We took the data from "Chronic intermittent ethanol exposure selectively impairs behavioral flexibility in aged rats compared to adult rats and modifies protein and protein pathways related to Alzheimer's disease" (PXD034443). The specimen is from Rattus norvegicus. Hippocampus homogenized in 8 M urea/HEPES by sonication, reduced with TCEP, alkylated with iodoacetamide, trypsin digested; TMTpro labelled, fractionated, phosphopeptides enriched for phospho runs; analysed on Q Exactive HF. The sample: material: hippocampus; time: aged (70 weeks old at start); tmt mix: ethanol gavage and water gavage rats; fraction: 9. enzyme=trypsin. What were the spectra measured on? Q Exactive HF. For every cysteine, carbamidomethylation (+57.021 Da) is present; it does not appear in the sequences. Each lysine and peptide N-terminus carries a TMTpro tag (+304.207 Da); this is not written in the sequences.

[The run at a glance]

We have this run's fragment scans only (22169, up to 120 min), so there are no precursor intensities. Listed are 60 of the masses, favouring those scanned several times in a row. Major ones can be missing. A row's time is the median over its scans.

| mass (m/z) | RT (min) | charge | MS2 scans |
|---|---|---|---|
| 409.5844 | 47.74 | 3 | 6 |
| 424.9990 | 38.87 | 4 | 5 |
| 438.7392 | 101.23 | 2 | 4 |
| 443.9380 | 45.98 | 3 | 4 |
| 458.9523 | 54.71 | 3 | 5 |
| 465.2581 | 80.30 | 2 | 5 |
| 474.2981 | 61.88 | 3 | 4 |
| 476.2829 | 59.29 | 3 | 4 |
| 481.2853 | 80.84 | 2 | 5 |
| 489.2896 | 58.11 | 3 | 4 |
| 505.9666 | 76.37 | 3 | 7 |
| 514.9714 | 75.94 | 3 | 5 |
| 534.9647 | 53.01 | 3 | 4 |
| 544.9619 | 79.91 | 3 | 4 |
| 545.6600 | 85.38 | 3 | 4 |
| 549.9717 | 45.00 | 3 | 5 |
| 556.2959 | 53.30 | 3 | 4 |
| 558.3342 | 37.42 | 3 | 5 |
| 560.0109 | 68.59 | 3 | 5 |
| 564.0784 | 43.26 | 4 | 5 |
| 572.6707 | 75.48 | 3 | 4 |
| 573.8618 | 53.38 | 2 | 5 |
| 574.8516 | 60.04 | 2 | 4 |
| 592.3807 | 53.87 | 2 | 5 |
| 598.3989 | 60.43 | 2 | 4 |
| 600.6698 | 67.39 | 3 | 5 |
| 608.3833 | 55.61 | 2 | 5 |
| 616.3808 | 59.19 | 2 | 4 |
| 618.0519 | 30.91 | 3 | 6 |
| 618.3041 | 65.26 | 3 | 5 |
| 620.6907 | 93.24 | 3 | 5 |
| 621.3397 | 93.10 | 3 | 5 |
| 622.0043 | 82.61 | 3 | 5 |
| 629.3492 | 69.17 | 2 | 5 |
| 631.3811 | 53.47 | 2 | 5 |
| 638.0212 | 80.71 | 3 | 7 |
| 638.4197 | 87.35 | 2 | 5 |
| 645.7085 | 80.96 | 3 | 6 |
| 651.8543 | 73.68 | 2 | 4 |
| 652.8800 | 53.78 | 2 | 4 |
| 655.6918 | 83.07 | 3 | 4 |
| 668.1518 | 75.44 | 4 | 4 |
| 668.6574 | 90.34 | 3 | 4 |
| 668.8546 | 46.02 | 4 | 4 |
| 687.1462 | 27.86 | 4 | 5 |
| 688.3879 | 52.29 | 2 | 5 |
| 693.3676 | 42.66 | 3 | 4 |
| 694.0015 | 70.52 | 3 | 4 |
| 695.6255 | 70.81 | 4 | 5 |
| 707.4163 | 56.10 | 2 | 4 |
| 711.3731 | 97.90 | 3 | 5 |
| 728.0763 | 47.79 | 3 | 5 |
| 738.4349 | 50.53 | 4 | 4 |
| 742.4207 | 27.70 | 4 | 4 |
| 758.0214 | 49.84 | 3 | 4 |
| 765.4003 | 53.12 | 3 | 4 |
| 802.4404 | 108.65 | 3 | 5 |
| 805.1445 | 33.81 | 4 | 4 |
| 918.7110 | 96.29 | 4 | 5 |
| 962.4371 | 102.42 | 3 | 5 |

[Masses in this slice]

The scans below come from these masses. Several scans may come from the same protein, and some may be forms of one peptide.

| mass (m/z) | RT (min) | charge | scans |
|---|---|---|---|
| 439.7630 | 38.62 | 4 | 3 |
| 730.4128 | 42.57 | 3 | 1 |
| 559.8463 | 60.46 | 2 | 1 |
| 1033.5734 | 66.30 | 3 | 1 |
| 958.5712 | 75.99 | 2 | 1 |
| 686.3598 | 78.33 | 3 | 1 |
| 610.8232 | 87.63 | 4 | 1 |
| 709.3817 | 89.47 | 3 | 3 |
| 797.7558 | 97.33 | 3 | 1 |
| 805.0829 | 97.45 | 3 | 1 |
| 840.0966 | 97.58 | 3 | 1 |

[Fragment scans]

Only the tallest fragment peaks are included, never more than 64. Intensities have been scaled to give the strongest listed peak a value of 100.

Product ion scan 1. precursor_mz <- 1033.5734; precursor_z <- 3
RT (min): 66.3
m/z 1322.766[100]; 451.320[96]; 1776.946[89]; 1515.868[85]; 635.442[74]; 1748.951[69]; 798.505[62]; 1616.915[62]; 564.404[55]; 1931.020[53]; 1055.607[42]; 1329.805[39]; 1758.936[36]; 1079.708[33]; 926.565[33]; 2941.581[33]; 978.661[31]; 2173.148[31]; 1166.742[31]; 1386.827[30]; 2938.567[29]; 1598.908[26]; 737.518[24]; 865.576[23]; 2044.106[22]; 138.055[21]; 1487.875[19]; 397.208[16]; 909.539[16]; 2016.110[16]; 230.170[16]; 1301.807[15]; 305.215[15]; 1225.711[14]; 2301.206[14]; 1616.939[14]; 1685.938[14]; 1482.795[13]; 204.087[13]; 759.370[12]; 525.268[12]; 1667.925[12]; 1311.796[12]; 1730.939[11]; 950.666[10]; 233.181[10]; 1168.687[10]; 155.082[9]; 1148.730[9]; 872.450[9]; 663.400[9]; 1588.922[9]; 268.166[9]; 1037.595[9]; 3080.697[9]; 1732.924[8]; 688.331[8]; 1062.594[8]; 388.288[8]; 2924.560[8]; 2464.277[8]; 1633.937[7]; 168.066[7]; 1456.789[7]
Peak assignments: 451.320: y1 +K, 564.404: y2 +I, 635.442: y3 +A, 798.505: y4 +Y, 926.565: y5 +Q, 1055.607: y6 +E, 1168.687: y7 +L, 1225.711: y8 +G, 1322.766: y9 +P, 1482.795: y10 +C, 737.518: b1 +K, 865.576: b2 +Q, 978.661: b3 +I, 1079.708: b4 +T, 1166.742: b5 +S, 1329.805: b6 +Y, 1386.827: b7 +G, 1515.868: b8 +E, 1616.915: b9 +T, 1776.946: b10 +C, 1931.020: b12 +PG, 2044.106: b13 +L, 2173.148: b14 +E, 2301.206: b15 +Q, 2464.277: b16 +Y, 909.539: y5-NH3, 1037.595: y6-H2O, 1148.730: b5-H2O, 1311.796: b6-H2O, 1598.908: b9-H2O, 1758.936: b10-H2O, 950.666: a3, 1301.807: a6, 1487.875: a8, 1588.922: a9, 1748.951: a10, 2016.110: a13, 155.082: int. PG, 268.166: int. PGL, 397.208: int. PGLE, 525.268: int. PGLEQ, 688.331: int. PGLEQY, 305.215: cleaved tag
What it could be:
1) KQITSYGETCPGLEQYAIK [very strong]
From: T-complex protein 1 subunit theta (Cct8, D4ACB8)

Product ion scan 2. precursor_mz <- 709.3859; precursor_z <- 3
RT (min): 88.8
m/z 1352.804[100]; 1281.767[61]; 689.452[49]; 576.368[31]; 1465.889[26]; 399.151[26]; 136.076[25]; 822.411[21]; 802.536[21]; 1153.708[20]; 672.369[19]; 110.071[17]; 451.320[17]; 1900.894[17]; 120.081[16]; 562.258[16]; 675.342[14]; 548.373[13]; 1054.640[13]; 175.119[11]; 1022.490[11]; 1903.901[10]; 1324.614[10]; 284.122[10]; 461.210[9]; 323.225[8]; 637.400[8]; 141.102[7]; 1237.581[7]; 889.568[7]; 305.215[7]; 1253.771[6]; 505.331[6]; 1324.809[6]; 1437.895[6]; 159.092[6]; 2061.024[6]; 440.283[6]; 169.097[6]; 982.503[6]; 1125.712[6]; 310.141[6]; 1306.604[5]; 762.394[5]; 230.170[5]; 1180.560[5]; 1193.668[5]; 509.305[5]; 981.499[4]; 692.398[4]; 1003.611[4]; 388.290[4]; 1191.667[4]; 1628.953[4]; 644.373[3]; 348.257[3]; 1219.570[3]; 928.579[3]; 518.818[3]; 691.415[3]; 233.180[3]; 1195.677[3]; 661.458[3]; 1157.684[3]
Peak assignments: 175.119: y1 +R, 461.210: y4 +GND, 562.258: y5 +T, 675.342: y6 +I, 822.411: y7 +F, 1022.490: y9 +AE, 1180.560: y11 +GT, 1237.581: y12 +G, 1324.614: y13 +S, 505.331: b2 +SL, 576.368: b3 +A, 689.452: b4 +L, 802.536: b5 +L, 889.568: b6 +S, 1003.611: b8 +GG, 1219.570: y12-H2O, 1306.604: y13-H2O, 928.579: b7-H2O, 1157.684: b10-H2O, 548.373: a3, 661.458: a4, 120.081: F immonium, 305.215: cleaved tag
What it could be:
1) SLALLSGGTAEFITGNDR [very strong]
From: von Willebrand factor A domain-containing protein 5A (Vwa5al1, D4A1U8)

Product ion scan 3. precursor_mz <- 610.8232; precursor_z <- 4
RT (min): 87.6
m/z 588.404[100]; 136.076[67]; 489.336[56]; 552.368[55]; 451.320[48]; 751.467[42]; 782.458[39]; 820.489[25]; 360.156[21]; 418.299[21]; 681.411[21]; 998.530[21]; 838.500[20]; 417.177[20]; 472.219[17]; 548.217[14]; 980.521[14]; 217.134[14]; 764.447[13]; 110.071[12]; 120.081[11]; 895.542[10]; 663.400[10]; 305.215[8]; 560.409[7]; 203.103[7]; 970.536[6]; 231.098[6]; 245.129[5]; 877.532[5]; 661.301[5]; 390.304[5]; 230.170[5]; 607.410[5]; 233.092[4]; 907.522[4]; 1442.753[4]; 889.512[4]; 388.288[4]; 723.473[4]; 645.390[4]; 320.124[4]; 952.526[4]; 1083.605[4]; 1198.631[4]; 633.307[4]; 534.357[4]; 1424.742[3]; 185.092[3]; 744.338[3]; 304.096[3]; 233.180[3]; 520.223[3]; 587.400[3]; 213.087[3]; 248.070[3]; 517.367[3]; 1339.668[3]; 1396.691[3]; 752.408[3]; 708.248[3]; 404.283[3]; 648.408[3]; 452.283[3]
Peak assignments: 451.320: y1 +K, 552.368: y2 +T, 681.411: y3 +E, 782.458: y4 +T, 895.542: y5 +I, 1083.605: y7 +GM, 1198.631: y8 +D, 1442.753: y10 +PF, 418.299: b1 +I, 489.336: b2 +A, 588.404: b3 +V, 751.467: b4 +Y, 838.500: b5 +S, 998.530: b6 +C, 534.357: y2-H2O, 663.400: y3-H2O, 764.447: y4-H2O, 877.532: y5-H2O, 1424.742: y10-H2O, 820.489: b5-H2O, 980.521: b6-H2O, 1339.668: b9-H2O, 1396.691: b10-H2O, 390.304: a1, 560.409: a3, 723.473: a4, 970.536: a6, 203.103: int. TE-CO, 213.087: int. TE-H2O, 217.134: int. PF-CO, 231.098: int. TE, 245.129: int. PF, 248.070: int. SC, 304.096: int. DGM, 320.124: int. FDG, 360.156: int. PFD, 417.177: int. PFDG, 548.217: int. PFDGM, 661.301: int. PFDGMI, 120.081: F immonium, 136.076: Y immonium, 305.215: cleaved tag
What it could be:
1) IAVYSCPFDGMITETK [very strong]
From: T-complex protein 1 subunit theta (Cct8, D4ACB8)

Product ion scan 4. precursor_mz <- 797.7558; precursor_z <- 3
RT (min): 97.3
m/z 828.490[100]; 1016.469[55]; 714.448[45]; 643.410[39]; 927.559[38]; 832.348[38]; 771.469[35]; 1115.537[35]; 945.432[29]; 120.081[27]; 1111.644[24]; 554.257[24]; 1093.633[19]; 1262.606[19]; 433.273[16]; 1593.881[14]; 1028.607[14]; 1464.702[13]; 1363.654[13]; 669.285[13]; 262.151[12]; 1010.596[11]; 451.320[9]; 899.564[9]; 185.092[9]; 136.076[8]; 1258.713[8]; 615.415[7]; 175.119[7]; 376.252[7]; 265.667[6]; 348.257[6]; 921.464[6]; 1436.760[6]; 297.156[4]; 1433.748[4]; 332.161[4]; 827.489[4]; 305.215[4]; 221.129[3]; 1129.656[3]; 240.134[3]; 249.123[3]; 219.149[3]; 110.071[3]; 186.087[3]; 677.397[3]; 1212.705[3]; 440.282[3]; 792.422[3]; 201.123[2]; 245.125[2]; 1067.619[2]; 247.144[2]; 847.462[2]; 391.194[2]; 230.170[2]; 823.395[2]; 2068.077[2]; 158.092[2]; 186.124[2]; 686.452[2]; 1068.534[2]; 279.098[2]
Peak assignments: 175.119: y1 +R, 262.151: y2 +S, 391.194: y3 +E, 554.257: y4 +Y, 669.285: y5 +D, 832.348: y6 +Y, 945.432: y7 +L, 1016.469: y8 +A, 1115.537: y9 +V, 1262.606: y10 +F, 1363.654: y11 +T, 1464.702: y12 +T, 376.252: b1 +A, 433.273: b2 +G, 643.410: b4 +PL, 714.448: b5 +A, 771.469: b6 +G, 828.490: b7 +G, 927.559: b8 +V, 1028.607: b9 +T, 1129.656: b10 +T, 158.092: y1-NH3, 245.125: y2-NH3, 1010.596: b9-H2O, 1111.644: b10-H2O, 1258.713: b11-H2O, 348.257: a1, 615.415: a4, 686.452: a5, 899.564: a8, 186.087: int. AGG, 201.123: int. VT, 219.149: int. FV-CO, 221.129: int. TF-CO, 247.144: int. FV, 249.123: int. TF, 279.098: int. YD, 120.081: F immonium, 136.076: Y immonium, 305.215: cleaved tag
What it could be:
1) AGPLAGGVTTFVALYDYESR [very strong]
From: Proto-oncogene tyrosine-protein kinase Src (Src, Q9WUD9)

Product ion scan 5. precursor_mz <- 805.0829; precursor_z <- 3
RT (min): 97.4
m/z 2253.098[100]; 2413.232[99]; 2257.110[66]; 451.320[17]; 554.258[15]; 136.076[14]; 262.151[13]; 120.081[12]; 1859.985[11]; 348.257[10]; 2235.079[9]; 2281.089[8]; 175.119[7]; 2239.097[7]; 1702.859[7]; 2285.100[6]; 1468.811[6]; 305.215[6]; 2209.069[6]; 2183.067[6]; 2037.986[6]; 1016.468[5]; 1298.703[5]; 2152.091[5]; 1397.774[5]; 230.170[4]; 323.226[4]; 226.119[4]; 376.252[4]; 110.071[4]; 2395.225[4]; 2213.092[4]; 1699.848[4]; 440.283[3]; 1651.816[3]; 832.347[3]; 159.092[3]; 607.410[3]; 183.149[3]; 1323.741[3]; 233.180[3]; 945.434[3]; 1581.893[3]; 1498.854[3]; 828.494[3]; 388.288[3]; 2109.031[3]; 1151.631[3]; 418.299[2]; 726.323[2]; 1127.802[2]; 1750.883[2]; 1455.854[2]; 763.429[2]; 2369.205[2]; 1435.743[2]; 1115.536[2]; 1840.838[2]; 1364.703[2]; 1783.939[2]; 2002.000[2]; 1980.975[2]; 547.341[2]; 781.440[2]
Peak assignments: none
What it could be: unknown

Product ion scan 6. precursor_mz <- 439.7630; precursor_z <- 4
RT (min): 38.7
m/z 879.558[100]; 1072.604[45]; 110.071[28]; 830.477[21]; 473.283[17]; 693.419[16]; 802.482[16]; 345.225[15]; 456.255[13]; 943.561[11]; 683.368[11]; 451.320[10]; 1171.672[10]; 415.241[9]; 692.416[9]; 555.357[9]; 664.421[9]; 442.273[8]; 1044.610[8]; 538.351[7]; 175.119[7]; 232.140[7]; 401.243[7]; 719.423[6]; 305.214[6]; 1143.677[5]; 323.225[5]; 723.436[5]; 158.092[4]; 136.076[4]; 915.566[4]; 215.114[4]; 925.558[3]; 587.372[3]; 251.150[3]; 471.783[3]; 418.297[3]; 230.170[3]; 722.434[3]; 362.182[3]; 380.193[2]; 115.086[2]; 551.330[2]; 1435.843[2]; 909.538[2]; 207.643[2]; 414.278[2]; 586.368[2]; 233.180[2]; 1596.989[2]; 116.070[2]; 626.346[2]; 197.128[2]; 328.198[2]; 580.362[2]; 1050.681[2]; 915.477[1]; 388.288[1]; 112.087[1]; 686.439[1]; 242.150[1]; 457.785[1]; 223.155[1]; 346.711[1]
Peak assignments: 175.119: y1 +R, 232.140: y2 +G, 345.225: y3 +L, 473.283: y4 +Q, 586.368: y5 +L, 442.273: b1 +H, 555.357: b2 +L, 692.416: b3 +H, 346.711: b3++, 415.241: b4++ +H, 471.783: b5++ +L, 158.092: y1-NH3, 215.114: y2-NH3, 328.198: y3-NH3, 456.255: y4-NH3, 414.278: a1, 664.421: a3, 362.182: int. HLE-H2O, 380.193: int. HLE, 110.071: H immonium, 112.087: R-NH3 immonium, 305.214: cleaved tag
What it could be:
1) HLHHLEVLQLGR [very strong]
From: Leucine-rich repeat-containing protein 4 (Lrrc4, Q45R42)

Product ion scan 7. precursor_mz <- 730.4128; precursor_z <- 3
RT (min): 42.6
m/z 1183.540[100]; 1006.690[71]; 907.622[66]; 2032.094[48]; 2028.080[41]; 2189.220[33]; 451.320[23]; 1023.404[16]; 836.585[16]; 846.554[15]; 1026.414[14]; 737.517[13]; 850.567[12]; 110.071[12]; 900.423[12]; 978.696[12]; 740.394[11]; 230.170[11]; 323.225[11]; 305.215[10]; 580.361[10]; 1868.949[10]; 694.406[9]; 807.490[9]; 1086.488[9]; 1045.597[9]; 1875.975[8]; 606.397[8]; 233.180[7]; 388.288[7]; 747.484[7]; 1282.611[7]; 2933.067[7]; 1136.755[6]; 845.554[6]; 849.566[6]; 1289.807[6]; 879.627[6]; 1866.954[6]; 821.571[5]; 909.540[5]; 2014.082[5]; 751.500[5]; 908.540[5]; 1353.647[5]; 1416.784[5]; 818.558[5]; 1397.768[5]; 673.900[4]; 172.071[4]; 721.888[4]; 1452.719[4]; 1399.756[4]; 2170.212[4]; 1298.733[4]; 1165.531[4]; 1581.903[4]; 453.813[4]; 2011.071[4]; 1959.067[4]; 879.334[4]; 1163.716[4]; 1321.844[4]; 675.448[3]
Peak assignments: 451.320: y1 +K, 580.361: y2 +E, 740.394: y3 +C, 900.423: y4 +C, 1086.488: y6 +GE, 1183.540: y7 +P, 1282.611: y8 +V, 1353.647: y9 +A, 1452.719: y10 +V, 737.517: b1 +K, 836.585: b2 +V, 907.622: b3 +A, 1006.690: b4 +V, 1289.807: b7 +PGE, 1165.531: y7-H2O, 879.627: a3, 978.696: a4, 2189.220: precursor, 305.215: cleaved tag
What it could be:
1) KVAVPGECCEK [very strong]
From: CCN family member 3 (Ccn3, Q9QZQ5)

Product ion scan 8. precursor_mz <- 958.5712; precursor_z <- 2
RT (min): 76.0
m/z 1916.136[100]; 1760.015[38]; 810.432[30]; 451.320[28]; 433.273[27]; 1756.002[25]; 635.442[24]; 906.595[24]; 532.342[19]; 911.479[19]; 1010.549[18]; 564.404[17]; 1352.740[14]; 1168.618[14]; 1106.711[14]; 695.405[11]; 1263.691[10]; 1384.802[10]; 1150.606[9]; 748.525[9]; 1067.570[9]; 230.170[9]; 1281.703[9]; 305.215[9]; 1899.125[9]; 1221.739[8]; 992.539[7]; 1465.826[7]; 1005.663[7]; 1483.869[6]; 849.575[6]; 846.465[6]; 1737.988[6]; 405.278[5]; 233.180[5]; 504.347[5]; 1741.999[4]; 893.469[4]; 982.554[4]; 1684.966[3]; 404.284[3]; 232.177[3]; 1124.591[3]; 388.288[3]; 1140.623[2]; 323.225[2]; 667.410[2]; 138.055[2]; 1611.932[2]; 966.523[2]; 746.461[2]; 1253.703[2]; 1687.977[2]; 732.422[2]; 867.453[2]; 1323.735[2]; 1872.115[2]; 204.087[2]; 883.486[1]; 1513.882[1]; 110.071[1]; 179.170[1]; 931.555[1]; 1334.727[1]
Peak assignments: 451.320: y1 +K, 564.404: y2 +L, 635.442: y3 +A, 748.525: y4 +I, 849.575: y5 +T, 906.595: y6 +G, 1005.663: y7 +V, 1106.711: y8 +T, 1221.739: y9 +D, 1384.802: y10 +Y, 1483.869: y11 +V, 433.273: b1 +Q, 532.342: b2 +V, 695.405: b3 +Y, 810.432: b4 +D, 911.479: b5 +T, 1010.549: b6 +V, 1067.570: b7 +G, 1168.618: b8 +T, 1281.703: b9 +I, 1352.740: b10 +A, 1465.826: b11 +L, 893.469: b5-H2O, 992.539: b6-H2O, 1150.606: b8-H2O, 1263.691: b9-H2O, 1334.727: b10-H2O, 405.278: a1, 504.347: a2, 667.410: a3, 883.486: a5, 982.554: a6, 1140.623: a8, 1253.703: a9, 1916.136: precursor, 305.215: cleaved tag
What it could be:
1) QVYDTVGTIALK [very strong]
From: Neurolysin, mitochondrial (Nln, P42676)

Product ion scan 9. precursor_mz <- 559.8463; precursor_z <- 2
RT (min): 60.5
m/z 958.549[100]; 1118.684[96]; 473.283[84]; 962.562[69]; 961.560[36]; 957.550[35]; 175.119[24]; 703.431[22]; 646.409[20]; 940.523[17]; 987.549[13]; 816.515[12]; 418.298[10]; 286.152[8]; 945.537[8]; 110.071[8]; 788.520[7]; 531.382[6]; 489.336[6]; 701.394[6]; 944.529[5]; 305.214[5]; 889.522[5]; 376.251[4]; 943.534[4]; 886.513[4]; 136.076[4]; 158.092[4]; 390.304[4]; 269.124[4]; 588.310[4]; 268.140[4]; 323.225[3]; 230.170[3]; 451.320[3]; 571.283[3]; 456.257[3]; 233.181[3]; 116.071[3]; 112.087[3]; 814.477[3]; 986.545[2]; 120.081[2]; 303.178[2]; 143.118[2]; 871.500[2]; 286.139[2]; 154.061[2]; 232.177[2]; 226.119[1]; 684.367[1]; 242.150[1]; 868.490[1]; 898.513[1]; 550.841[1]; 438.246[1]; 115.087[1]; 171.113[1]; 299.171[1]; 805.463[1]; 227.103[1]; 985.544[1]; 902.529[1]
Peak assignments: 175.119: y1 +R, 303.178: y2 +Q, 473.283: y4 +GL, 588.310: y5 +D, 701.394: y6 +L, 418.298: b1 +L, 531.382: b2 +L, 646.409: b3 +D, 703.431: b4 +G, 816.515: b5 +L, 158.092: y1-NH3, 286.152: y2-NH3, 456.257: y4-NH3, 571.283: y5-NH3, 684.367: y6-NH3, 390.304: a1, 788.520: a5, 550.841: precursor-H2O++, 1118.684: precursor, 286.139: int. LDG, 299.171: int. GLQ, 112.087: R-NH3 immonium, 305.214: cleaved tag
What it could be:
1) LLDGLQR [weak]
2) LLDGIQR [very weak]
These differ only by I and L, which have the same mass.
From: Microtubule-associated protein 1S (Map1s, P0C5W1) (or a close relative)

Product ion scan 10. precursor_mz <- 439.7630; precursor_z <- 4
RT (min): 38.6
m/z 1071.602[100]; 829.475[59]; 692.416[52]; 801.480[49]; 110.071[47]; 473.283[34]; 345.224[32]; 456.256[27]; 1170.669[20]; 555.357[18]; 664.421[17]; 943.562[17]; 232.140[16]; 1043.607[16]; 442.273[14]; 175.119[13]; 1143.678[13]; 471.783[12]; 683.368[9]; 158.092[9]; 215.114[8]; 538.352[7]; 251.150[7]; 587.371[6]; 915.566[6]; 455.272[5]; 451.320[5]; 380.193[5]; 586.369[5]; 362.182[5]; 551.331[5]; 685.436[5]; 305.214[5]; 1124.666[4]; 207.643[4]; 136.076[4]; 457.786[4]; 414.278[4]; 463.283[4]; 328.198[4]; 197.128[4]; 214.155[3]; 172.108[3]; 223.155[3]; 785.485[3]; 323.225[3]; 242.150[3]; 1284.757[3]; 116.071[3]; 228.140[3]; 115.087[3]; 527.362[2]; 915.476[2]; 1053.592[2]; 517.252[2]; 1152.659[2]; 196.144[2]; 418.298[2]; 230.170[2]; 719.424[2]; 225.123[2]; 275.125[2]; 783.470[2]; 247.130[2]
The same precursor as scan 6 and at about the same time. Shared peaks include scan 6's b2, b3, b5++, y1, y2, y3, y4 and y5.
Peak assignments: 175.119: y1 +R, 232.140: y2 +G, 345.224: y3 +L, 473.283: y4 +Q, 586.369: y5 +L, 685.436: y6 +V, 442.273: b1 +H, 555.357: b2 +L, 692.416: b3 +H, 829.475: b4 +H, 471.783: b5++ +L, 1071.602: b6 +E, 1170.669: b7 +V, 158.092: y1-NH3, 215.114: y2-NH3, 328.198: y3-NH3, 455.272: y4-H2O, 456.256: y4-NH3, 1053.592: b6-H2O, 1152.659: b7-H2O, 414.278: a1, 527.362: a2, 664.421: a3, 801.480: a4, 1043.607: a6, 214.155: int. LQ-CO, 223.155: int. LH-CO, 242.150: int. LQ, 247.130: int. HH-CO, 251.150: int. LH, 275.125: int. HH, 362.182: int. HLE-H2O, 380.193: int. HLE, 517.252: int. HHLE, 110.071: H immonium, 305.214: cleaved tag
What it could be:
1) HLHHLEVLQLGR [very strong]
From: Leucine-rich repeat-containing protein 4 (Lrrc4, Q45R42)

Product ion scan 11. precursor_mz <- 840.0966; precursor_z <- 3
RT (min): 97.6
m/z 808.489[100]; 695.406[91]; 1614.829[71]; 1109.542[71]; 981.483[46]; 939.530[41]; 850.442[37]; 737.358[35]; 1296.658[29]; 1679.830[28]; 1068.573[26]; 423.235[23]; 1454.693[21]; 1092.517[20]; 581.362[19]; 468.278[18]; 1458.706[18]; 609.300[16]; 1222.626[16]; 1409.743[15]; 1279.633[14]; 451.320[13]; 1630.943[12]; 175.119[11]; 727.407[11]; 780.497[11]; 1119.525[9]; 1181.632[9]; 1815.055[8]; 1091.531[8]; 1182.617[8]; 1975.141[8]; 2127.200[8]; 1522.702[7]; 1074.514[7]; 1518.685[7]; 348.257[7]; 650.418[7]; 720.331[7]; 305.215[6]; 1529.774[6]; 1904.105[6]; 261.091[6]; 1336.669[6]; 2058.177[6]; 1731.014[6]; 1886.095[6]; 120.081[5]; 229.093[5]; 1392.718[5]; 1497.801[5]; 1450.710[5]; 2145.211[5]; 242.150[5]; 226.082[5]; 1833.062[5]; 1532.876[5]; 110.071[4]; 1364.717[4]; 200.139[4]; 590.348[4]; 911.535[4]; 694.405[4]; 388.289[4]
Peak assignments: 175.119: y1 +R, 423.235: y3 +TF, 609.300: y5 +AD, 737.358: y6 +Q, 850.442: y7 +I, 981.483: y8 +M, 1109.542: y9 +Q, 1222.626: y10 +I, 1336.669: y11 +N, 1450.710: y12 +N, 468.278: b1 +Y, 581.362: b2 +L, 695.406: b3 +N, 808.489: b4 +L, 939.530: b5 +M, 1068.573: b6 +E, 1182.617: b7 +N, 1296.658: b8 +N, 1409.743: b9 +I, 720.331: y6-NH3, 1091.531: y9-H2O, 1092.517: y9-NH3, 1279.633: b8-NH3, 1392.718: b9-NH3, 780.497: a4, 911.535: a5, 229.093: int. NN, 242.150: int. IQ, 261.091: int. ME, 120.081: F immonium, 305.215: cleaved tag
What it could be:
1) YLNLMENNIQMIQADTFR [very strong]
From: Leucine-rich repeat-containing protein 4 (Lrrc4, Q45R42)

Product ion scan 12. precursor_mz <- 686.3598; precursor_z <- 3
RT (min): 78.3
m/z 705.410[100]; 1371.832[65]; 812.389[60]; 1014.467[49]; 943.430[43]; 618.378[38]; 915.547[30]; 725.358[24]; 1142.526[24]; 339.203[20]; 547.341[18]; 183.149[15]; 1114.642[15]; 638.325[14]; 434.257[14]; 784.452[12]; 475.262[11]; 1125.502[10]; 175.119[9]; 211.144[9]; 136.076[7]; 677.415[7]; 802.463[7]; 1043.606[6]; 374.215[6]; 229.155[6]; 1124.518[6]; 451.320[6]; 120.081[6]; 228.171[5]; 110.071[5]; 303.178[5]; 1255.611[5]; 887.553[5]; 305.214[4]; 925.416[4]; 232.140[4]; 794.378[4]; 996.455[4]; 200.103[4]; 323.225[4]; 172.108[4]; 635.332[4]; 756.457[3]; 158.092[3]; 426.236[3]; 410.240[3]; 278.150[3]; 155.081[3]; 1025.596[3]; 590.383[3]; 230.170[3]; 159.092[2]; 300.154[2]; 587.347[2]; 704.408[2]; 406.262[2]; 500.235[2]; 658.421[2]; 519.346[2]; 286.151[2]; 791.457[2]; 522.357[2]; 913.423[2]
Peak assignments: 175.119: y1 +R, 232.140: y2 +G, 303.178: y3 +A, 374.215: y4 +A, 475.262: y5 +T, 638.325: y6 +Y, 725.358: y7 +S, 812.389: y8 +S, 943.430: y9 +M, 1014.467: y10 +A, 1142.526: y11 +Q, 1255.611: y12 +L, 434.257: b1 +E, 547.341: b2 +L, 618.378: b3 +A, 705.410: b4 +S, 802.463: b5 +P, 915.547: b6 +L, 1043.606: b7 +Q, 1114.642: b8 +A, 158.092: y1-NH3, 286.151: y3-NH3, 794.378: y8-H2O, 925.416: y9-H2O, 996.455: y10-H2O, 1124.518: y11-H2O, 1125.502: y11-NH3, 784.452: b5-H2O, 1025.596: b7-H2O, 406.262: a1, 519.346: a2, 590.383: a3, 677.415: a4, 887.553: a6, 172.108: int. QA-CO, 183.149: int. PL-CO, 200.103: int. QA, 211.144: int. PL, 339.203: int. PLQ, 410.240: int. PLQA, 426.236: int. SPLQ, 136.076: Y immonium, 305.214: cleaved tag
What it could be:
1) ELASPLQAMSSYTAAGR [very strong]
From: Neurolysin, mitochondrial (Nln, P42676)

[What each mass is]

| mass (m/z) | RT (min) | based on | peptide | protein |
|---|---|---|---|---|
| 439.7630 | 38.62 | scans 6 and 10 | HLHHLEVLQLGR | Lrrc4 |
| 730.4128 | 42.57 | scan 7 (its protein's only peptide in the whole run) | KVAVPGECCEK | Ccn3 (rests on one peptide) |
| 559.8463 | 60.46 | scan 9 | LLDGLQR (I or L uncertain) | Map1s (or a close relative) |
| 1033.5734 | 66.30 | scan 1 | KQITSYGETCPGLEQYAIK | Cct8 |
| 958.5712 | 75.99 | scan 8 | QVYDTVGTIALK | Nln |
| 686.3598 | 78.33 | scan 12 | ELASPLQAMSSYTAAGR | Nln |
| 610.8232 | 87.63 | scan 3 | IAVYSCPFDGMITETK | Cct8 |
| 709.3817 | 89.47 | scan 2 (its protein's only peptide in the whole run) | SLALLSGGTAEFITGNDR | Vwa5al1 (rests on one peptide) |
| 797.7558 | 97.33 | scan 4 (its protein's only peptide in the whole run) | AGPLAGGVTTFVALYDYESR | Src (rests on one peptide) |
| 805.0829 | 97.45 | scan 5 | unknown | - |
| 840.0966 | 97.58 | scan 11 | YLNLMENNIQMIQADTFR | Lrrc4 |

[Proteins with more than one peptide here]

- Scans 1 and 3: 2 peptides of T-complex protein 1 subunit theta (Cct8, D4ACB8). These scans cover residues 239-254 and 421-439 of its 548 residues.
- Scans 6, 10 and 11: 2 peptides of Leucine-rich repeat-containing protein 4 (Lrrc4, Q45R42). These scans cover residues 78-107 of its 652 residues.
- Scans 8 and 12: 2 peptides of Neurolysin, mitochondrial (Nln, P42676). These scans cover residues 29-45 and 70-81 of its 704 residues.